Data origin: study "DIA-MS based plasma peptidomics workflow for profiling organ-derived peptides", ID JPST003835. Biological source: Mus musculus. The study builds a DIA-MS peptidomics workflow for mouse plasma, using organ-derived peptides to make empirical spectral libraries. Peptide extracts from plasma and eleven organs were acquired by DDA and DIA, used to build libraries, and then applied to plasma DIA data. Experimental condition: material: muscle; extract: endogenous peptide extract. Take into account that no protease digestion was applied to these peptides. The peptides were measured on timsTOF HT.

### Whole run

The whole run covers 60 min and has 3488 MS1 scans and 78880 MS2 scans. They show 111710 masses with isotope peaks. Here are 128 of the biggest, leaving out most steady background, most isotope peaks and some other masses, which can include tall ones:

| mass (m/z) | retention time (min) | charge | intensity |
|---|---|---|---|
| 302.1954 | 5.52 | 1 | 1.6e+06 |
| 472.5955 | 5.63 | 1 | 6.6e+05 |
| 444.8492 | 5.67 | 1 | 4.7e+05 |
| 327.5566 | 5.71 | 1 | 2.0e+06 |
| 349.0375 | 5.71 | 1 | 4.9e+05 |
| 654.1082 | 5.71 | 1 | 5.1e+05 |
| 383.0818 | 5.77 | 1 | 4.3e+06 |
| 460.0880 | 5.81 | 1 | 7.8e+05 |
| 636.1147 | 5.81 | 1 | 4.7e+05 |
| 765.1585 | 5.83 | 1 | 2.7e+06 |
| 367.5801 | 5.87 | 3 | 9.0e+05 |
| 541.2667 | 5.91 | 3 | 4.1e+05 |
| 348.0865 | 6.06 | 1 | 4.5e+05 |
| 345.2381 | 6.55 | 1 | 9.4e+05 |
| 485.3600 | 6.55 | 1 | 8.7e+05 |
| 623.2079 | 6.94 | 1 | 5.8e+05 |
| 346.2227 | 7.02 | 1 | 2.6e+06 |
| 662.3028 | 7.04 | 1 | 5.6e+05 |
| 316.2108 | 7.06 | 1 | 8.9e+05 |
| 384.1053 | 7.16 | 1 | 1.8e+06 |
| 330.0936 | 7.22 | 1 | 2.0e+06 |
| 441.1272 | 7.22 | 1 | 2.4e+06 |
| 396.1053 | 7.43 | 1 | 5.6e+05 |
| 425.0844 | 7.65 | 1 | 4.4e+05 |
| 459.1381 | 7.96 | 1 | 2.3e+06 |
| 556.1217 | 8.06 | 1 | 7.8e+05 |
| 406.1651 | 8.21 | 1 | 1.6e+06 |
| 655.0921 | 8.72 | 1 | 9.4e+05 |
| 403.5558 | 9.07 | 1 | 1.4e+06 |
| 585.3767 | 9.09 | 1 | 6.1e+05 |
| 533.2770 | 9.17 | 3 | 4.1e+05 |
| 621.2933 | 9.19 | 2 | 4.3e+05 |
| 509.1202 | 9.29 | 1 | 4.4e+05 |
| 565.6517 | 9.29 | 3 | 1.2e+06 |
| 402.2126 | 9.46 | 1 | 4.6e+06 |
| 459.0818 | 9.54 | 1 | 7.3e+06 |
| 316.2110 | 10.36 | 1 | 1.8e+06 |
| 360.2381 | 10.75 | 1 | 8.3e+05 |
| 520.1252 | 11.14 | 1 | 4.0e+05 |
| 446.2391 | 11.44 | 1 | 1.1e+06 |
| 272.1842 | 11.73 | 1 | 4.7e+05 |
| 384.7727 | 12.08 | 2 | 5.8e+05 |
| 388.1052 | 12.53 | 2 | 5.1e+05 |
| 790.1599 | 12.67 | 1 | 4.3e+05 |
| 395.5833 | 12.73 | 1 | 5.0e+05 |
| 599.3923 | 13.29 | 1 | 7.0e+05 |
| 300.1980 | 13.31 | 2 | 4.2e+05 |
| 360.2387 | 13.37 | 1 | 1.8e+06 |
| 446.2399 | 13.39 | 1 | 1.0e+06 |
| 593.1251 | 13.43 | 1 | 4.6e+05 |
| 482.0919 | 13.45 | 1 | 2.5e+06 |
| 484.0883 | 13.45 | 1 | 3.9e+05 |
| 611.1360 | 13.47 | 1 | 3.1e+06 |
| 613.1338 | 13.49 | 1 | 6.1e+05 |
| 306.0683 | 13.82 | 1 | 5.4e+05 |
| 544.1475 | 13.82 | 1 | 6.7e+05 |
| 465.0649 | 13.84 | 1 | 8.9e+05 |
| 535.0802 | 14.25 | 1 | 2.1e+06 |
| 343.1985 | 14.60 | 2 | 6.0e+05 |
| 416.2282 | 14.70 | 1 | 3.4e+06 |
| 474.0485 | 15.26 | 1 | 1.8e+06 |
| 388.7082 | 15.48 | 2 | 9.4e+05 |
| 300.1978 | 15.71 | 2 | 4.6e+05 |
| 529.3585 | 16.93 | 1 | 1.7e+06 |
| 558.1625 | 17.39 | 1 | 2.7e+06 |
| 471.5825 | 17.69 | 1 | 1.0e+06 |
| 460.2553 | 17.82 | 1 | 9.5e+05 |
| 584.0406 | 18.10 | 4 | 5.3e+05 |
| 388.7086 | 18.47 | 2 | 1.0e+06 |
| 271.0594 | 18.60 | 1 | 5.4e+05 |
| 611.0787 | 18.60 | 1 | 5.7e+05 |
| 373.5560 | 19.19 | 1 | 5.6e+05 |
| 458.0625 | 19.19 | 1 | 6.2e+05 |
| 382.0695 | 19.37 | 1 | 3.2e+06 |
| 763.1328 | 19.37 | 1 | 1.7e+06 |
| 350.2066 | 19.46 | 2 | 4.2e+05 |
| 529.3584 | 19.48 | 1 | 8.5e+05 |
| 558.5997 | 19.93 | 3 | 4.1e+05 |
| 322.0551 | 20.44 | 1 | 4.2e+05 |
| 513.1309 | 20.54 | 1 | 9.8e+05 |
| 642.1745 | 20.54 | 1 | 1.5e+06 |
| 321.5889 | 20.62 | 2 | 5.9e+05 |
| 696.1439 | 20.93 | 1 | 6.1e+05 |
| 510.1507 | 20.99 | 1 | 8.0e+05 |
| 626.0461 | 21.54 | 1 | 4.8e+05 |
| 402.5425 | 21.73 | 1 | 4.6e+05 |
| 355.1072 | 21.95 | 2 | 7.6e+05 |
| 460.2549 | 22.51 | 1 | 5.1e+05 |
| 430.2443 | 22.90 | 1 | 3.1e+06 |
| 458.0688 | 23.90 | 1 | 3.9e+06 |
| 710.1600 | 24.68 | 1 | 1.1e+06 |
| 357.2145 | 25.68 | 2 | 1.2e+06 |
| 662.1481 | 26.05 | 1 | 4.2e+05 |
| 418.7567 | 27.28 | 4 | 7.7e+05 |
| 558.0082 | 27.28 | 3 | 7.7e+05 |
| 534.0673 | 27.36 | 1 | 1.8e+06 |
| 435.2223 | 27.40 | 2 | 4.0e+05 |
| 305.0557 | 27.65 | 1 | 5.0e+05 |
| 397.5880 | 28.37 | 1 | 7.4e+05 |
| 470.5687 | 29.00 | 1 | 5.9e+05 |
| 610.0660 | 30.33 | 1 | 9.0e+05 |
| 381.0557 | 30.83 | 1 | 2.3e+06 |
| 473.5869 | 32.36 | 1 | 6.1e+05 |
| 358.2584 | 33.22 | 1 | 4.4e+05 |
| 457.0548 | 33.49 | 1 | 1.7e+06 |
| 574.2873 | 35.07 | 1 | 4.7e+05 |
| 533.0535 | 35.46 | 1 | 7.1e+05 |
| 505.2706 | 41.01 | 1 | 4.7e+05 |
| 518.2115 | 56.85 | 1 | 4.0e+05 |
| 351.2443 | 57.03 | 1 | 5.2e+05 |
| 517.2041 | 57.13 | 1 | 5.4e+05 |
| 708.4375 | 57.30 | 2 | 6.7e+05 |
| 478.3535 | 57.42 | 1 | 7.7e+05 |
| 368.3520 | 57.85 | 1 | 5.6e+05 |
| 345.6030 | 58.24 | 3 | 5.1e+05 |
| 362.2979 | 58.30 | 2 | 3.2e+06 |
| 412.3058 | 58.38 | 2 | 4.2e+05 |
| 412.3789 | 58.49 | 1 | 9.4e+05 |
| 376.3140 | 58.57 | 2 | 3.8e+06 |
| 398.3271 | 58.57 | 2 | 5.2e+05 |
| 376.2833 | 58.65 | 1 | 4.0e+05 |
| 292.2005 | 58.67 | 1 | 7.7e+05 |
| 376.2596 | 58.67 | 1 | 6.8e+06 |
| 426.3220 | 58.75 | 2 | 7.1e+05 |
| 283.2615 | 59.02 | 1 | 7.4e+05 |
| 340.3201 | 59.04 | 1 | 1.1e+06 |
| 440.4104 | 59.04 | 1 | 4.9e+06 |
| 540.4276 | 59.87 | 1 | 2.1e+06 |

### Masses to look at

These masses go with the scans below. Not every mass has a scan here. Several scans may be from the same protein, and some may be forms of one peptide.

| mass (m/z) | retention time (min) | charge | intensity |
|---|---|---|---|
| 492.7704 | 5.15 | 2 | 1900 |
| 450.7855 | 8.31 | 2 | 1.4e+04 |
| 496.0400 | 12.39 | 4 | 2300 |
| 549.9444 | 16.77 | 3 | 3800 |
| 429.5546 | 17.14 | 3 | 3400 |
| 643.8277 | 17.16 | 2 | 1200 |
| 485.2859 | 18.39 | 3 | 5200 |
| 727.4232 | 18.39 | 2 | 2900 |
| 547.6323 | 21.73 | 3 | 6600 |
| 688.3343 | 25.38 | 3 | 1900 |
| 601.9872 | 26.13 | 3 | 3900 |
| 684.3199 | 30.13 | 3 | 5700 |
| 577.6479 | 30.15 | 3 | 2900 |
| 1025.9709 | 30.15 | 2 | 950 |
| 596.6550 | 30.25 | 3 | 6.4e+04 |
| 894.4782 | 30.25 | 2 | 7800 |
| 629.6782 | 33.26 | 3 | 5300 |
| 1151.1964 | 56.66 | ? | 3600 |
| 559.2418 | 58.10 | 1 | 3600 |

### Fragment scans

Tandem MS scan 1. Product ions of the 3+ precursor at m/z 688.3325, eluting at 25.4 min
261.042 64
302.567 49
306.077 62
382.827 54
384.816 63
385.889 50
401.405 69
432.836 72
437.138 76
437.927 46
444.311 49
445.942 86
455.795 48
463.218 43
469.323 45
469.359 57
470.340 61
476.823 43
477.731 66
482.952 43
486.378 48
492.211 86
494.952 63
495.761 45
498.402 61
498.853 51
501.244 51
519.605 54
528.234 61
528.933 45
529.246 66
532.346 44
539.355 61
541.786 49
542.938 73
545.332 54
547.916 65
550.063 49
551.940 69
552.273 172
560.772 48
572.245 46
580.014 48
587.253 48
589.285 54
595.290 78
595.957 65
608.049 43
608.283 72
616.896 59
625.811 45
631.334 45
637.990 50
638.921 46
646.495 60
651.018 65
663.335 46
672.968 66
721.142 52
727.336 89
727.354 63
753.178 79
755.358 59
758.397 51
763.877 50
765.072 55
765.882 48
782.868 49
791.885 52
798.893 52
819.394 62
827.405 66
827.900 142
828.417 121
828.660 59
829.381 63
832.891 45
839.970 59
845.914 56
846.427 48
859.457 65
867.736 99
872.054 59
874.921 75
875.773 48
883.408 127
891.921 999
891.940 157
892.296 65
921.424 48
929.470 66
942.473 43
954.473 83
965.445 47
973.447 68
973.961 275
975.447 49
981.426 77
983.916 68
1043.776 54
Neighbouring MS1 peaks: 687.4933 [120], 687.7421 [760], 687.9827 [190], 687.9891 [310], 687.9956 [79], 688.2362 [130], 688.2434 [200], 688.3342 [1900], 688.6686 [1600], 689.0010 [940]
Hits:
#1 QERDPTNIKWGEAGAEYV (firm)
Source protein: Glyceraldehyde-3-phosphate dehydrogenase (Gapdh, P16858)
Fragment ions:
463.22	y(4)-H2O
477.73	b(8)++
501.24	a(4)
529.25	b(4)
541.79	b(9)++
608.28	b(5)-H2O
625.81	b(10)-H2O++
663.34	b(11)++
727.34	b(6)
782.87	b(14)-H2O++
791.89	b(14)++
827.41	b(15)++
883.41	b(16)-NH3++
891.92	b(16)++
954.47	b(8)
973.45	b(17)++
981.43	y(9)

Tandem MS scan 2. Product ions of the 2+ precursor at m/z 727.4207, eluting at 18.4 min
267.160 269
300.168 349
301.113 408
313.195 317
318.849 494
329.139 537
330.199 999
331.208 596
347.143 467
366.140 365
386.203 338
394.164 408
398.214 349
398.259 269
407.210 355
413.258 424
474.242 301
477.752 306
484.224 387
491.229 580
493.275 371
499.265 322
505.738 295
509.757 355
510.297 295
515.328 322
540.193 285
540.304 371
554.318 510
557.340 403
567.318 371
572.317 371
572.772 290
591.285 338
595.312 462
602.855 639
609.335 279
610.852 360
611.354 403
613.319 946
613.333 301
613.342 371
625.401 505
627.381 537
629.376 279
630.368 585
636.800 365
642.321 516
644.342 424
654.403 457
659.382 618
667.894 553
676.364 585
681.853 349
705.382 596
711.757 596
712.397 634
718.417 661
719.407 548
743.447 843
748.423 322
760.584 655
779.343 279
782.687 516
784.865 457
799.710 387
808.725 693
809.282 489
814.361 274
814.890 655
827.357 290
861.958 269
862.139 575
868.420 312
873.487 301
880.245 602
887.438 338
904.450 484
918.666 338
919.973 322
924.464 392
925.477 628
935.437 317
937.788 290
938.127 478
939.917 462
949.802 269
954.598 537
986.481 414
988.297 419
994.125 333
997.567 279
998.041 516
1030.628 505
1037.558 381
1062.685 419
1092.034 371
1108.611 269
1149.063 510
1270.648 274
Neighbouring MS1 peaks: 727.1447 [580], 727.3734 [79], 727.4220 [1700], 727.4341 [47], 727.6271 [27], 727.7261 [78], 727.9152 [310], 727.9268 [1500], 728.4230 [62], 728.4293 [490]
Hits:
#1 AENGKLVINGKPIT (firm)
Source protein: Glyceraldehyde-3-phosphate dehydrogenase (Gapdh, P16858)
Fragment ions:
330.20	y(3)
515.33	y(5)
554.32	b(11)-NH3++
595.31	b(6)-H2O
611.35	b(12)++
613.33	b(6)
627.38	y(12)++
659.38	b(13)-NH3++
667.89	b(13)++
712.40	b(7)
718.42	precursor-H2O++
954.60	y(9)

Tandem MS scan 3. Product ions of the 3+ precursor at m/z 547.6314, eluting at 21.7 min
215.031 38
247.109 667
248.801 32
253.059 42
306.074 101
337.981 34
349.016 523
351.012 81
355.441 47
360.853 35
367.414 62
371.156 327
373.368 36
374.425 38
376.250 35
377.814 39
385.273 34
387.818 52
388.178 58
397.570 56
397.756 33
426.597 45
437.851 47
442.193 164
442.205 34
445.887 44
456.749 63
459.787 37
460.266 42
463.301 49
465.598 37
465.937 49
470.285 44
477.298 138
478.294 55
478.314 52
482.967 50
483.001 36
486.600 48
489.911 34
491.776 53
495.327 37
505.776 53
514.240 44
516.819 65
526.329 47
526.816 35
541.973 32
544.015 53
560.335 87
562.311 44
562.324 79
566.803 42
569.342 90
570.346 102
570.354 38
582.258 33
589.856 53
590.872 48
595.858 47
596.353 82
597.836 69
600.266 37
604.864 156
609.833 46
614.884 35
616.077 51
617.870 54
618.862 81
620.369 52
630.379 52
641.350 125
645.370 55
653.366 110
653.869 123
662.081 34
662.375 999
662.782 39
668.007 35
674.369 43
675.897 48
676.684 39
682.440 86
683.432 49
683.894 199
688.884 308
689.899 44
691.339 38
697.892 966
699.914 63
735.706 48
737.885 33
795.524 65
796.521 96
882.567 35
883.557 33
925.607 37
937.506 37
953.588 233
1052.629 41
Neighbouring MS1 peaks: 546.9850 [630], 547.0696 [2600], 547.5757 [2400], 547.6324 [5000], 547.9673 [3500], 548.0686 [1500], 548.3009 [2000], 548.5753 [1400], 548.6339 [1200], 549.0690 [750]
Hits:
#1 GGAKRVIISAPSADAPM (firm)
Source protein: Glyceraldehyde-3-phosphate dehydrogenase (Gapdh, P16858)
Fragment ions:
247.11	y(2)
371.16	internal PSAD
442.19	internal PSADA
470.29	b(5)
477.30	b(10)++
516.82	b(11)-H2O++
560.34	b(12)-H2O++
569.34	b(6)
595.86	b(13)-H2O++
596.35	b(13)-NH3++
604.86	b(13)++
653.37	b(14)-H2O++
653.87	b(14)-NH3++
662.38	b(14)++
682.44	b(7)
688.88	b(15)-H2O++
697.89	b(15)++
795.52	b(8)
882.57	b(9)
953.59	b(10)

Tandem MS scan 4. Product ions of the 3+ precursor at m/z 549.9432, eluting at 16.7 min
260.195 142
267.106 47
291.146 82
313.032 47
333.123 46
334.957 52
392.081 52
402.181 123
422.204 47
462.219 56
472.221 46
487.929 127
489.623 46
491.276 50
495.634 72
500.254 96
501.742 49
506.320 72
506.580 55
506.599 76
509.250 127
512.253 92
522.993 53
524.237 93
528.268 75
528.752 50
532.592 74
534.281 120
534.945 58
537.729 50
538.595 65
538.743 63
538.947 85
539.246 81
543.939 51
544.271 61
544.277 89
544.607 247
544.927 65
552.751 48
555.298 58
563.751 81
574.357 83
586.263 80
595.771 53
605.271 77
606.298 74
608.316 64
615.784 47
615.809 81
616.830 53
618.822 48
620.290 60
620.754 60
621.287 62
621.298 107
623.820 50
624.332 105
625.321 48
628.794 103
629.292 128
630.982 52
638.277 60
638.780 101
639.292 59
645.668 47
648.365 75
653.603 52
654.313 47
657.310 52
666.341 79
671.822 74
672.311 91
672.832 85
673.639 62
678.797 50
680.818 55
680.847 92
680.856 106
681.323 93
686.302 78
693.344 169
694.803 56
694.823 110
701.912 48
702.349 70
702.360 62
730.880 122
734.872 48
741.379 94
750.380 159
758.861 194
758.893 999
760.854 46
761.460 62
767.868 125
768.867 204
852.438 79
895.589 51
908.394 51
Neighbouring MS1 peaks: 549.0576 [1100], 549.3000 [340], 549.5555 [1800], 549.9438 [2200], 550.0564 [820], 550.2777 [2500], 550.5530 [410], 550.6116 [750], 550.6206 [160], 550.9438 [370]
Hits:
#1 MGVNHEKYDNSLKI (firm)
Source protein: Glyceraldehyde-3-phosphate dehydrogenase (Gapdh, P16858)
Fragment ions:
260.20	y(2)
402.18	b(4)
509.25	internal NHEK
537.73	b(9)++
539.25	b(5)
543.94	precursor-H2O+++
544.27	precursor-NH3+++
544.28	precursor-H2O+++ M+1
555.30	y(9)++
574.36	y(5)
623.82	y(10)++
638.28	b(11)++
680.85	y(11)++
686.30	b(12)-NH3++
694.82	b(12)++
750.38	y(13)-NH3++
758.86	b(13)++
758.89	y(13)++
852.44	y(7)

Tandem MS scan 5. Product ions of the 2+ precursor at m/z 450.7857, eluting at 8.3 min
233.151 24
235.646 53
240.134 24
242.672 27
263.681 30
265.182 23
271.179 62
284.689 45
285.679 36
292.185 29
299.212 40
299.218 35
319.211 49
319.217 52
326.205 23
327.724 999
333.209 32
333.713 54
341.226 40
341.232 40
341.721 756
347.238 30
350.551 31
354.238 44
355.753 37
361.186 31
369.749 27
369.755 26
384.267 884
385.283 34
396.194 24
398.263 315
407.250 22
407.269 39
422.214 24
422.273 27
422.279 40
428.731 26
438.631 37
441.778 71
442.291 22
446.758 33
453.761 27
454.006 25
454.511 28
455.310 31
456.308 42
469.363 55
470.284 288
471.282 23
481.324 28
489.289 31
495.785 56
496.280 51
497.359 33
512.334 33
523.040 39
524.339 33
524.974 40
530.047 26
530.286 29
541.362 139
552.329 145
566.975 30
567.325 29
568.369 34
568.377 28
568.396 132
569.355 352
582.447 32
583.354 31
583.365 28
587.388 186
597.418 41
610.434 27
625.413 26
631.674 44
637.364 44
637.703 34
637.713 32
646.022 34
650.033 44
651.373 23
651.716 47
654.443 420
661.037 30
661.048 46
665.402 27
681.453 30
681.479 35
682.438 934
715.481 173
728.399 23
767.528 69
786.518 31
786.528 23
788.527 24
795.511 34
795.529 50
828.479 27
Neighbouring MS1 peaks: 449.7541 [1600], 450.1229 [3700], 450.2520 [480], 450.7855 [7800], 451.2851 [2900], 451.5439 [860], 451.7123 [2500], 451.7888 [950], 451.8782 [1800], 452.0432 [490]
Relative to scan 3, this peptide measures about 740.32 Da lighter. Shared peaks include that scan's b(5), b(6), b(7) and b(8).
Hits:
#1 GGAKRVIIS (firm)
Source protein: Glyceraldehyde-3-phosphate dehydrogenase (Gapdh, P16858)
Fragment ions:
235.65	b(5)++
333.21	b(7)-NH3++
341.72	b(7)++
398.26	b(8)++
422.27	y(8)++
441.78	precursor-H2O++
442.29	a(5)
455.31	internal AKRV
470.28	b(5)
497.36	internal KRVI
552.33	b(6)-NH3
569.36	b(6)
587.39	y(5)
654.44	a(7)
665.40	b(7)-NH3
682.44	b(7)
715.48	y(6)
767.53	a(8)
786.52	y(7)
795.53	b(8)

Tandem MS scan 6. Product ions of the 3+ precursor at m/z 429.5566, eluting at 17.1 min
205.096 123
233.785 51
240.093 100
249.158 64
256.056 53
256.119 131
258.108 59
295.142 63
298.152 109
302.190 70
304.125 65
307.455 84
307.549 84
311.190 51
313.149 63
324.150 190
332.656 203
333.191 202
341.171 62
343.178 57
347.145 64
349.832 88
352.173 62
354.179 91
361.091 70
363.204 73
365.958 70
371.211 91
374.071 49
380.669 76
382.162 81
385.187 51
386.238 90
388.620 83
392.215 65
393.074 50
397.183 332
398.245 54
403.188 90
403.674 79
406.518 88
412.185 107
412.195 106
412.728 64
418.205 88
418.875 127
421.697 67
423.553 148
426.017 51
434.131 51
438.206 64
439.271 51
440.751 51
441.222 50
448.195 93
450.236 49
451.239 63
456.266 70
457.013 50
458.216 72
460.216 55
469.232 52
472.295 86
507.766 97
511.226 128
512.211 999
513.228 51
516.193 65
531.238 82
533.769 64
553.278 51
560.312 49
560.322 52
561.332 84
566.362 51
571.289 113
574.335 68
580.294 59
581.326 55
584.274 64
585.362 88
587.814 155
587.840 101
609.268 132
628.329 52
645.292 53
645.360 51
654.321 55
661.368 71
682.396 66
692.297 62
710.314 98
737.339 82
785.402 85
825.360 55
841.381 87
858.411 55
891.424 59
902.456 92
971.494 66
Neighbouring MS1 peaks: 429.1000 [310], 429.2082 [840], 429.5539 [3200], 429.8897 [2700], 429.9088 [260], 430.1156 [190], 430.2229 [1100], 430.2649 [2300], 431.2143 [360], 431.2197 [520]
Hits:
#1 QERDPTNIKW (firm)
Source protein: Glyceraldehyde-3-phosphate dehydrogenase (Gapdh, P16858)
Fragment ions:
205.10	y(1)
256.12	b(4)-H2O++
258.11	b(2)
295.14	internal PTN-H2O
313.15	internal PTN
333.19	y(2)
397.18	b(3)-NH3
412.19	b(7)-H2O++
423.55	precursor-H2O+++
511.23	b(4)-H2O
512.21	b(4)-NH3
560.32	y(4)
571.29	y(9)-NH3++
609.27	b(5)-NH3
661.37	y(5)
710.31	b(6)-NH3
841.38	b(7)

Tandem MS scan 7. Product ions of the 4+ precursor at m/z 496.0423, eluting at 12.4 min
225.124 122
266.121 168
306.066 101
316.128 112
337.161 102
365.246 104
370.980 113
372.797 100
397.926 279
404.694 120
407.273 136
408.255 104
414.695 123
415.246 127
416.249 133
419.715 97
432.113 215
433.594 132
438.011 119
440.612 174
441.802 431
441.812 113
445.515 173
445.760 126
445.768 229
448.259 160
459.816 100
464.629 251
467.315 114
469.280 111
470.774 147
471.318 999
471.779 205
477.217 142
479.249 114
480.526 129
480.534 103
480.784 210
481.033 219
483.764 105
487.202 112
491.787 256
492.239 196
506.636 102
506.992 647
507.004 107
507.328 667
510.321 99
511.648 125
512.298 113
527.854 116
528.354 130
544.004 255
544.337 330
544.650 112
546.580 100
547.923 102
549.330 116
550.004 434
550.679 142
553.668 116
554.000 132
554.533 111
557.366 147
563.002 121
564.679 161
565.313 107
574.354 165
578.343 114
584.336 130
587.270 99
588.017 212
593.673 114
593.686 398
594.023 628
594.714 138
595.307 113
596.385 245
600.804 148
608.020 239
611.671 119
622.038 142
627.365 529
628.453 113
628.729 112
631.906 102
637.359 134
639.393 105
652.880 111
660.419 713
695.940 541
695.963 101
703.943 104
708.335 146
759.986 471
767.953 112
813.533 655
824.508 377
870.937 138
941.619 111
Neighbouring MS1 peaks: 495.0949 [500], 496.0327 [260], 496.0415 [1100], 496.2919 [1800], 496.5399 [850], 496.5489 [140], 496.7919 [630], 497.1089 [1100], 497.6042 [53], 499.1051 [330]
Hits:
#1 TTMEKAGAHLKGGAKRVII (firm)
Source protein: Glyceraldehyde-3-phosphate dehydrogenase (Gapdh, P16858)
Fragment ions:
316.13	b(3)-H2O
337.16	internal AGAH
397.93	y(11)+++
407.27	y(8)++
440.61	y(13)+++
445.52	y(17)++++
445.77	y(17)++++ M+1
471.32	y(9)++
491.79	precursor-NH3++++
506.99	y(15)+++
507.33	y(15)+++ M+1
527.85	y(10)++
528.35	y(10)++ M+1
550.00	y(16)+++
593.69	y(17)+++
594.02	y(17)+++ M+1
596.39	y(11)++
627.37	y(18)+++
628.45	y(5)
631.91	y(12)++
660.42	y(13)++
695.94	y(14)++
759.99	y(15)++
813.53	y(8)
824.51	y(16)++
941.62	y(9)

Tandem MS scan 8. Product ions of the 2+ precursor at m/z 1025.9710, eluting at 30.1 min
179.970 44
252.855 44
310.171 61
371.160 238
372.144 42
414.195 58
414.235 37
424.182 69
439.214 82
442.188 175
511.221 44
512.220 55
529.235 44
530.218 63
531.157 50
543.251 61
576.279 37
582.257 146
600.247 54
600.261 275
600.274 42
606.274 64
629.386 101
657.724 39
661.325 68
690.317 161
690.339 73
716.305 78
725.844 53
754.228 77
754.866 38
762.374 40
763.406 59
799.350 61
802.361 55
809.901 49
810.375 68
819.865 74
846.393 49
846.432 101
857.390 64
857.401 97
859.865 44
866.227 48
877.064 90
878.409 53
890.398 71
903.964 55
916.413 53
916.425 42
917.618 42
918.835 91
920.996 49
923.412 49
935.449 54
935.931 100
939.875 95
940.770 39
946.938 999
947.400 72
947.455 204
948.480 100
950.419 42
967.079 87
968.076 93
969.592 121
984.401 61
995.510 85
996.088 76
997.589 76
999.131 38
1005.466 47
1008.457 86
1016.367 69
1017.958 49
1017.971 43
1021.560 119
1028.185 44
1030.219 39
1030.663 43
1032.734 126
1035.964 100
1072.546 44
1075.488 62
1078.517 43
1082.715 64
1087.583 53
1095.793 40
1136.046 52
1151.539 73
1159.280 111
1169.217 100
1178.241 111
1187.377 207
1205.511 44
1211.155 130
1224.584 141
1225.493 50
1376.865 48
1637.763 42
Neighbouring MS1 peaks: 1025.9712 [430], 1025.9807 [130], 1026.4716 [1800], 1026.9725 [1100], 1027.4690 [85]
Hits:
#1 SAPSADAPMFVMGVNHEKY (firm)
Source protein: Glyceraldehyde-3-phosphate dehydrogenase (Gapdh, P16858)
Fragment ions:
310.17	y(2)
414.20	b(5)
439.21	y(3)
511.22	b(6)-H2O
529.24	b(6)
576.28	y(4)
582.26	b(7)-H2O
600.26	b(7)
606.27	internal PMFVM
690.32	y(5)
810.38	y(14)-H2O++
846.39	y(15)-NH3++
935.45	b(18)++
946.94	y(17)++
1205.51	b(12)
1637.76	y(14)

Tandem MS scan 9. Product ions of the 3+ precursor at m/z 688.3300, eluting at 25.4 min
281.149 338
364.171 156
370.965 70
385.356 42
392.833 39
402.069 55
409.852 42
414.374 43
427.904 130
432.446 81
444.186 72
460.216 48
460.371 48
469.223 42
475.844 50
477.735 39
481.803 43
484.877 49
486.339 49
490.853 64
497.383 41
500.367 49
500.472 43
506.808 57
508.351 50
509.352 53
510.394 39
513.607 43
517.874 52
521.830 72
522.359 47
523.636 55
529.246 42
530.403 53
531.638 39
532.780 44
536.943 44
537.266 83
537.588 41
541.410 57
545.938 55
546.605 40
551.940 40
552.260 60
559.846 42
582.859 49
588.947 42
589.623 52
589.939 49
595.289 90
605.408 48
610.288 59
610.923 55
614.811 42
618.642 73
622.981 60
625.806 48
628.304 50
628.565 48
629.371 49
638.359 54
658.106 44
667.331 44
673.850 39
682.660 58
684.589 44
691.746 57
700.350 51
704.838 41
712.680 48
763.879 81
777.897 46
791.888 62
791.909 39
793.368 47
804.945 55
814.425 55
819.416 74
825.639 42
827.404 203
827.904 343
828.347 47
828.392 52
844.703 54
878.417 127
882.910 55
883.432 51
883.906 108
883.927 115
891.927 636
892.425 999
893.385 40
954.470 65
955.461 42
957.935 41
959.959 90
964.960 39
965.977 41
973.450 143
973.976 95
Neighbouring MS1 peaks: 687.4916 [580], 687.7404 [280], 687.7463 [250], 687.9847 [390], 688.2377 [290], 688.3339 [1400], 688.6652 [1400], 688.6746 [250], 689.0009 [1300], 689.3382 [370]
Same precursor as scan 1 and at about the same time. The peaks in common include that scan's b(4), b(8), b(8)++, b(14)++, b(15)++, b(16)++ and b(17)++.
Hits:
#1 QERDPTNIKWGEAGAEYV (good)
Source protein: Glyceraldehyde-3-phosphate dehydrogenase (Gapdh, P16858)
Fragment ions:
281.15	y(2)
364.17	b(6)++
444.19	internal WGEA
469.22	b(8)-NH3++
477.74	b(8)++
529.25	b(4)
532.78	b(9)-H2O++
625.81	b(10)-H2O++
682.66	precursor-NH3+++
791.89	b(14)++
827.40	b(15)++
827.90	b(15)++ M+1
882.91	b(16)-H2O++
891.93	b(16)++
892.43	b(16)++ M+1
954.47	b(8)
964.96	b(17)-NH3++
973.45	b(17)++

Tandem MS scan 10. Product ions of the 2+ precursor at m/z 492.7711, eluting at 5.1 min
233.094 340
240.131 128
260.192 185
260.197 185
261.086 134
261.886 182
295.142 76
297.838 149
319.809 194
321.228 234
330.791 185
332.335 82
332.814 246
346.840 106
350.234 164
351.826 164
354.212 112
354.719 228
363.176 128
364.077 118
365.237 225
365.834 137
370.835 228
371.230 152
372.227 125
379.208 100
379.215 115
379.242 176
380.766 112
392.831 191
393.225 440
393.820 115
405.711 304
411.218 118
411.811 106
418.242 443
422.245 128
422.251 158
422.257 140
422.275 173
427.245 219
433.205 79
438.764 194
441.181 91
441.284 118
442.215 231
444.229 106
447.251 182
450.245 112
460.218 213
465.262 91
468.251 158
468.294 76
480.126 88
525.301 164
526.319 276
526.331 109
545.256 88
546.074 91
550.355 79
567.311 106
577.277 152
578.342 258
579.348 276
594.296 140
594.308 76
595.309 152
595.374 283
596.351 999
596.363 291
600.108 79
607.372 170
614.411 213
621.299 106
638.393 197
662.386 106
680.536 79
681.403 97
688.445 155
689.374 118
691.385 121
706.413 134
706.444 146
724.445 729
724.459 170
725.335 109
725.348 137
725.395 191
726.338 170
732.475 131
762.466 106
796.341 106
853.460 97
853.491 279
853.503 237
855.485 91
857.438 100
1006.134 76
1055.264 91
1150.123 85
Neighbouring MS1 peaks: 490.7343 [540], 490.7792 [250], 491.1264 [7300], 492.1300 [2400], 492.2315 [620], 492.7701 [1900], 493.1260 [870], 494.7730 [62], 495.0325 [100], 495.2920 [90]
Hits:
#1 MEKAGAHLK (firm)
Source protein: Glyceraldehyde-3-phosphate dehydrogenase (Gapdh, P16858)
Fragment ions:
233.09	a(2)
260.20	y(2)
261.09	b(2)
354.21	y(7)-NH3++
363.18	b(7)++
379.21	internal GAHL
379.24	y(3)-H2O
418.24	y(8)-H2O++
427.25	y(8)++
442.22	b(4)-H2O
460.22	b(4)
468.29	y(4)
596.35	y(6)
724.45	y(7)
725.34	b(7)
853.49	y(8)

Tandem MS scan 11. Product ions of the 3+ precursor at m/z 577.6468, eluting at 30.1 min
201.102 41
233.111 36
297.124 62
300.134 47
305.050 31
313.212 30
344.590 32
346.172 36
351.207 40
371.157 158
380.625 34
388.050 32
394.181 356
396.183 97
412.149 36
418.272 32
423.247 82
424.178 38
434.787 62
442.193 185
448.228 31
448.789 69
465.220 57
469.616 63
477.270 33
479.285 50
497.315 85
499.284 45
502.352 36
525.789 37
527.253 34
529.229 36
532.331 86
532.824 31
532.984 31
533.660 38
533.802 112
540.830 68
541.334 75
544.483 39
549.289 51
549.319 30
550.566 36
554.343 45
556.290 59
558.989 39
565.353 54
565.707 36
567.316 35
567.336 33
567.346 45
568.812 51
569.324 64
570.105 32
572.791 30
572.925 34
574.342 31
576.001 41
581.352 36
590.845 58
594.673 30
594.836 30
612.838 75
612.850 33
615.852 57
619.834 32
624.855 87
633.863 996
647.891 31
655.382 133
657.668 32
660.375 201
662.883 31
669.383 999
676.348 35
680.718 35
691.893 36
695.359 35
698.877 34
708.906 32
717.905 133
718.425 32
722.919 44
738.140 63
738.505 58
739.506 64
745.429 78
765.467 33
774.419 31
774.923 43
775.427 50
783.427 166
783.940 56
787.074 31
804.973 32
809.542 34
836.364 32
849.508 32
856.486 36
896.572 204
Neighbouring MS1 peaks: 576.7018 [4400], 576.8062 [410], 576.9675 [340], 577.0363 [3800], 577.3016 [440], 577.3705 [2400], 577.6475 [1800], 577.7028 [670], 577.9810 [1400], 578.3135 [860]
Hits:
#1 GAKRVIISAPSADAPMF (firm)
Source protein: Glyceraldehyde-3-phosphate dehydrogenase (Gapdh, P16858)
Fragment ions:
297.12	y(2)
313.21	b(6)++
371.16	internal PSAD
394.18	y(3)
442.19	internal PSADA
448.79	b(9)++
465.22	y(4)
497.32	b(10)++
540.83	b(11)++
541.33	b(11)++ M+1
567.35	b(12)-H2O++
624.86	b(13)-H2O++
633.86	b(13)++
660.38	b(14)-H2O++
669.38	b(14)++
708.91	b(15)-H2O++
717.91	b(15)++
738.51	b(7)
774.42	b(16)-H2O++
774.92	b(16)-NH3++
775.43	b(16)-NH3++ M+1
783.43	b(16)++
896.57	b(9)

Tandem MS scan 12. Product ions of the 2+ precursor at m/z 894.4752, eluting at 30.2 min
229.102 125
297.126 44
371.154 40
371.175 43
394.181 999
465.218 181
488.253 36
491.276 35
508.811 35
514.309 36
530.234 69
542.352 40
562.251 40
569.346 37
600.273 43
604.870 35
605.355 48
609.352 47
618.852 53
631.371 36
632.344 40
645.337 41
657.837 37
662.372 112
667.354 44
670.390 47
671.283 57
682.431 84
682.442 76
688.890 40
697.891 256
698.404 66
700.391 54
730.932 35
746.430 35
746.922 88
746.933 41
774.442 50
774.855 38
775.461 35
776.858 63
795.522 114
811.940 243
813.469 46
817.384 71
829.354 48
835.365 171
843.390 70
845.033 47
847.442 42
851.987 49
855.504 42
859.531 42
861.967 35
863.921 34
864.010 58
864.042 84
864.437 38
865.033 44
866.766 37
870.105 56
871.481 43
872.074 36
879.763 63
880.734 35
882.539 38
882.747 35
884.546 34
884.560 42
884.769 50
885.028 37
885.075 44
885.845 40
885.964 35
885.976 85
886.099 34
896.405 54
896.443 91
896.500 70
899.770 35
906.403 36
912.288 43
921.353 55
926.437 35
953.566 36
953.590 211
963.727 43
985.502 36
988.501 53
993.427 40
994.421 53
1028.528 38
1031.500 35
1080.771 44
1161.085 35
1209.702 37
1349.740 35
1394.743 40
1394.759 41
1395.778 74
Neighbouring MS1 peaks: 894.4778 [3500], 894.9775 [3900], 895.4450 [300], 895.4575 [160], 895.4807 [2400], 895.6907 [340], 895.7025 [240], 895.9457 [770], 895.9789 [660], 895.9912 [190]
Against scan 11, the neutral mass is about 57.02 Da heavier. The peaks in common include scan 11's y(2), y(3) and y(4). Shifted by that mass, divided by the ion's charge: that scan's b(7) to 795.52 (b(8) here), b(9) to 953.59 (b(10) here), b(13)++ to 662.37 (b(14)++ here), b(14)++ to 697.89 (b(15)++ here), b(15)++ to 746.43 (b(16)++ here).
Hits:
#1 GGAKRVIISAPSADAPMF (firm)
Source protein: Glyceraldehyde-3-phosphate dehydrogenase (Gapdh, P16858)
Fragment ions:
229.10	internal PM
297.13	y(2)
371.15	internal PSAD
394.18	y(3)
465.22	y(4)
569.35	b(6)
604.87	b(13)++
662.37	b(14)++
682.43	b(7)
688.89	b(15)-H2O++
697.89	b(15)++
746.43	b(16)++
746.93	b(16)++ M+1
795.52	b(8)
811.94	b(17)++
835.37	y(8)
882.54	b(9)
885.96	precursor-NH3++
906.40	y(9)
953.59	b(10)
993.43	y(10)
1394.76	b(15)

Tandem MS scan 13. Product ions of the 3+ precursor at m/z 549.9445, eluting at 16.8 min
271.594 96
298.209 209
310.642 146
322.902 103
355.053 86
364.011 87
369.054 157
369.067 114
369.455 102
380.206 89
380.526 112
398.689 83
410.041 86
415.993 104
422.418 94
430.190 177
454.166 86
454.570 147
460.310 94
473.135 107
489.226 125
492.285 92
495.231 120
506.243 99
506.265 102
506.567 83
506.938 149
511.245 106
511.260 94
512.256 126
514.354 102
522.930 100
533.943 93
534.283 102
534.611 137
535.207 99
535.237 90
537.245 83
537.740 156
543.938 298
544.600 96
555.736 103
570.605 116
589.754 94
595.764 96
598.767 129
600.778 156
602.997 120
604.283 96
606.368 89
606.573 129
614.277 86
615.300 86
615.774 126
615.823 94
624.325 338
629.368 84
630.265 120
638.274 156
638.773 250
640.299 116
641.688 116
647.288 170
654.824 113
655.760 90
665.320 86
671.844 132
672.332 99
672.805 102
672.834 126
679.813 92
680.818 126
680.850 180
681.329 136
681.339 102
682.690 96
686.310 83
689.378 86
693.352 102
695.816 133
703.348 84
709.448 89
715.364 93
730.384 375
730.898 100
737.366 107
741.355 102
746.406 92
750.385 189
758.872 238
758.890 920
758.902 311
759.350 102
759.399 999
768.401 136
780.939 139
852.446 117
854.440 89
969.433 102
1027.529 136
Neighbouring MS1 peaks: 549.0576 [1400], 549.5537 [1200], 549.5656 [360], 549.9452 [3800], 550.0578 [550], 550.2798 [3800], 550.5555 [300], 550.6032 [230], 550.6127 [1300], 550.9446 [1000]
The same precursor as scan 4 and at about the same time. The peaks in common include scan 4's b(9)++, b(11)++, b(13)++, y(7), y(11)++ and y(13)++.
Hits:
#1 MGVNHEKYDNSLKI (firm)
Source protein: Glyceraldehyde-3-phosphate dehydrogenase (Gapdh, P16858)
Fragment ions:
398.69	b(7)++
430.19	internal DNSL
460.31	y(4)
506.27	y(13)+++
537.74	b(9)++
543.94	precursor-H2O+++
615.30	y(10)-NH3++
638.27	b(11)++
671.84	y(11)-H2O++
672.33	y(11)-NH3++
672.83	y(11)-NH3++ M+1
680.85	y(11)++
686.31	b(12)-NH3++
689.38	y(6)
730.38	y(12)++
750.39	y(13)-NH3++
758.87	b(13)++
758.89	y(13)++
759.40	y(13)++ M+1
852.45	y(7)

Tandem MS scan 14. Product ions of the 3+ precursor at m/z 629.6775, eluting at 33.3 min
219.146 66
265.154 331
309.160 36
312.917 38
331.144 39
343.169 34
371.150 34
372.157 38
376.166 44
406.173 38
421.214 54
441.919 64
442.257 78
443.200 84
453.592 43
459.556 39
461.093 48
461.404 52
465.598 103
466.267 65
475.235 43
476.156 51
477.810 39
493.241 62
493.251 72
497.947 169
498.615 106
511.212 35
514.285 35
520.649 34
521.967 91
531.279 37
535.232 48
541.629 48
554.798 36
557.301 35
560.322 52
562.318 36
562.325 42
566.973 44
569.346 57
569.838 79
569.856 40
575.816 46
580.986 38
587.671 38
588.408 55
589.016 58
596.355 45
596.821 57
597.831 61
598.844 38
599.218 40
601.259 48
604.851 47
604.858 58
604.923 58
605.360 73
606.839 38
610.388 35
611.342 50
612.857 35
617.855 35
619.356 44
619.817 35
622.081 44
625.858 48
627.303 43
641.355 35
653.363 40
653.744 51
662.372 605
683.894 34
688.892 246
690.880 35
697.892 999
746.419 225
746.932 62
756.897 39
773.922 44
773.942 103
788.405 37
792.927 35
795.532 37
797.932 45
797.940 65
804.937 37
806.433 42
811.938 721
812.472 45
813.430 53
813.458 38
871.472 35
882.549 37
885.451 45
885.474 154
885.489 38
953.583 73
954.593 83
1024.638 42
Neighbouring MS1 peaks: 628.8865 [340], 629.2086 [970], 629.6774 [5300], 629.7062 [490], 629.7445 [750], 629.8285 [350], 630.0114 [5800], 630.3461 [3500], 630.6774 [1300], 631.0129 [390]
Compared with scan 12, this peptide measures about 99.07 Da heavier. The peaks in common include that scan's b(8), b(9), b(10), b(13)++, b(14)++, b(15)++, b(16)++ and b(17)++. Shifted by that mass: that scan's y(3) to 493.25 (y(4) here).
Hits:
#1 GGAKRVIISAPSADAPMFV (firm)
Source protein: Glyceraldehyde-3-phosphate dehydrogenase (Gapdh, P16858)
Fragment ions:
265.15	y(2)
376.17	internal PMF
475.24	y(4)-H2O
493.25	y(4)
569.35	b(6)
596.36	b(13)-NH3++
604.86	b(13)++
605.36	b(13)++ M+1
653.36	b(14)-H2O++
662.37	b(14)++
688.89	b(15)-H2O++
697.89	b(15)++
746.42	b(16)++
795.53	b(8)
811.94	b(17)++
882.55	b(9)
885.47	b(18)++
953.58	b(10)
954.59	b(10) M+1

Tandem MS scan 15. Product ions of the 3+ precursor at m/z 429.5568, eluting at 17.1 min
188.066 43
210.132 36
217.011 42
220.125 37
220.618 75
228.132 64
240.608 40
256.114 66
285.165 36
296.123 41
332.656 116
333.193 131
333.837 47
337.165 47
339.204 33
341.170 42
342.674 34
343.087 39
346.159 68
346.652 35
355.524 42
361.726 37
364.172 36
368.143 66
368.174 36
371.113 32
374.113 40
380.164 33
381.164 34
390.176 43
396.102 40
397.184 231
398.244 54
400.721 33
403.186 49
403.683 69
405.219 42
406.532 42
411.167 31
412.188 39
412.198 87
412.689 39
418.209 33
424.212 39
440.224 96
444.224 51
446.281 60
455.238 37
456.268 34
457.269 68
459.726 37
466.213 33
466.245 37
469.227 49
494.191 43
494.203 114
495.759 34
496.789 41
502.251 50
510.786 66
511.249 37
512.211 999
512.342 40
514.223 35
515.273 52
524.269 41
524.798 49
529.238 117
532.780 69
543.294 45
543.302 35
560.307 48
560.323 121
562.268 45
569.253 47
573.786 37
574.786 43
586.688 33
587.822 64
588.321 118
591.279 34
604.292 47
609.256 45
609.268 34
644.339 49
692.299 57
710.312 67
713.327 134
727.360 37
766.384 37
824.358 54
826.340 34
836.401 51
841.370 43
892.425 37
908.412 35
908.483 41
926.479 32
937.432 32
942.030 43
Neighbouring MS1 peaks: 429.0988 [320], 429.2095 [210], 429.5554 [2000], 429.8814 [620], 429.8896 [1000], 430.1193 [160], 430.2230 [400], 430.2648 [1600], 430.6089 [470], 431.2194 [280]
The same precursor as scan 6 and at about the same time. The peaks in common include scan 6's b(7), y(2) and y(4).
Hits:
#1 QERDPTNIKW (firm)
Source protein: Glyceraldehyde-3-phosphate dehydrogenase (Gapdh, P16858)
Fragment ions:
256.11	b(4)-H2O++
333.19	y(2)
364.17	b(6)++
397.18	b(3)-NH3
412.19	b(7)-H2O++
412.69	b(7)-H2O++ M+1
446.28	y(3)
469.23	b(8)-NH3++
512.21	b(4)-NH3
515.27	y(8)++
529.24	b(4)
532.78	b(9)-H2O++
543.29	y(4)-NH3
560.32	y(4)
609.27	b(5)-NH3
644.34	y(5)-NH3
710.31	b(6)-NH3
824.36	b(7)-NH3
841.37	b(7)
937.43	b(8)-NH3

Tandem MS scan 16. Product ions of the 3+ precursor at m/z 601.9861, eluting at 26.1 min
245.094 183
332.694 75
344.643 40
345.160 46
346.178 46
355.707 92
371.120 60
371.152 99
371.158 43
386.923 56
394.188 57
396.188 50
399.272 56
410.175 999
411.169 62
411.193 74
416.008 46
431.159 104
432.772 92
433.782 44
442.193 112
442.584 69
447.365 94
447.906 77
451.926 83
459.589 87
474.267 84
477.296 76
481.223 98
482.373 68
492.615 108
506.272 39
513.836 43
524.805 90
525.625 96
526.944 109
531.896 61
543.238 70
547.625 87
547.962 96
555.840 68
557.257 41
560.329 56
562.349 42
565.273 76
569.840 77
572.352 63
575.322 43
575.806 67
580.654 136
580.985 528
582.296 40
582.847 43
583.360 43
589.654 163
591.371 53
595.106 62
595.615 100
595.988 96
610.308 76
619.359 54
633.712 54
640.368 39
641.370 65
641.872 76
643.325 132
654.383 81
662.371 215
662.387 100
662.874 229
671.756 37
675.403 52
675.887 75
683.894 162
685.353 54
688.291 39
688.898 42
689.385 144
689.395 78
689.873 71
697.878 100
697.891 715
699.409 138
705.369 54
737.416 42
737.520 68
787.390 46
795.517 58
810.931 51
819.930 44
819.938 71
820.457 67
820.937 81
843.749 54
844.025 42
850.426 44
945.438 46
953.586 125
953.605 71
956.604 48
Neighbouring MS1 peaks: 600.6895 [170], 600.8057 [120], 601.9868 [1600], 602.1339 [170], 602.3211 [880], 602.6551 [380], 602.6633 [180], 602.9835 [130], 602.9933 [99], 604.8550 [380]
Against scan 12, the neutral mass is about 16.00 Da heavier. Recurring here: that scan's b(8), b(10), b(14)++ and b(15)++. Shifted by that mass, divided by the ion's charge: scan 12's b(17)++ to 819.94, y(3) to 410.18.
Hits:
#1 GGAKRVIISAPSADAPM[Oxidation]F (good)
Source protein: Glyceraldehyde-3-phosphate dehydrogenase (Gapdh, P16858)
Fragment ions:
346.18	y(3)-CH4SO
371.16	internal PSAD
410.18	y(3)
431.16	internal DAPM[Oxidation]
432.77	b(9)-H2O++
442.19	internal PSADA
477.30	b(10)++
560.33	b(12)-H2O++
580.65	precursor-CH4SO+++
595.99	precursor-H2O+++
662.37	b(14)++
662.87	b(14)++ M+1
689.39	b(15)-NH3++
697.89	b(15)++
737.42	b(16)-H2O++
795.52	b(8)
810.93	b(17)-H2O++
819.94	b(17)++
953.59	b(10)

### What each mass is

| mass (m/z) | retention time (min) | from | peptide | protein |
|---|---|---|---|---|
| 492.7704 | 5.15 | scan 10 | MEKAGAHLK | Gapdh |
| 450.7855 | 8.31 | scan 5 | GGAKRVIIS | Gapdh |
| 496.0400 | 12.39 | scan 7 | TTMEKAGAHLKGGAKRVII | Gapdh |
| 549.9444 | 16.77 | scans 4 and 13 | MGVNHEKYDNSLKI | Gapdh |
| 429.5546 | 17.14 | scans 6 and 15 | QERDPTNIKW | Gapdh |
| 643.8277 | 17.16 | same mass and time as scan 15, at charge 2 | QERDPTNIKW | Gapdh |
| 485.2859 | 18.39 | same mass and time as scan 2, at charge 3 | AENGKLVINGKPIT | Gapdh |
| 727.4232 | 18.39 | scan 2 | AENGKLVINGKPIT | Gapdh |
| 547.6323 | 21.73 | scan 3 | GGAKRVIISAPSADAPM | Gapdh |
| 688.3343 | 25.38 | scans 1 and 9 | QERDPTNIKWGEAGAEYV | Gapdh |
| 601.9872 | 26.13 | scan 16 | GGAKRVIISAPSADAPM[Oxidation]F | Gapdh |
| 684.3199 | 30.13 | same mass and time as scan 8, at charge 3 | SAPSADAPMFVMGVNHEKY | Gapdh |
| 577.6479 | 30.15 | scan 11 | GAKRVIISAPSADAPMF | Gapdh |
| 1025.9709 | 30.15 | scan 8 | SAPSADAPMFVMGVNHEKY | Gapdh |
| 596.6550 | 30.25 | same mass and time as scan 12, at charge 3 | GGAKRVIISAPSADAPMF | Gapdh |
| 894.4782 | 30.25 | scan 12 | GGAKRVIISAPSADAPMF | Gapdh |
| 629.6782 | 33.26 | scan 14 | GGAKRVIISAPSADAPMFV | Gapdh |
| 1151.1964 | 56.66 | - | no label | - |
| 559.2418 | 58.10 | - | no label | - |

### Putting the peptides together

- Scans 1, 2, 3, 4, 5, 6, 7, 8, 9, 10, 11, 12, 13, 14, 15 and 16: 12 peptides of Glyceraldehyde-3-phosphate dehydrogenase (Gapdh, P16858). These scans cover residues 60-73, 76-93 and 101-144 of its 333 residues.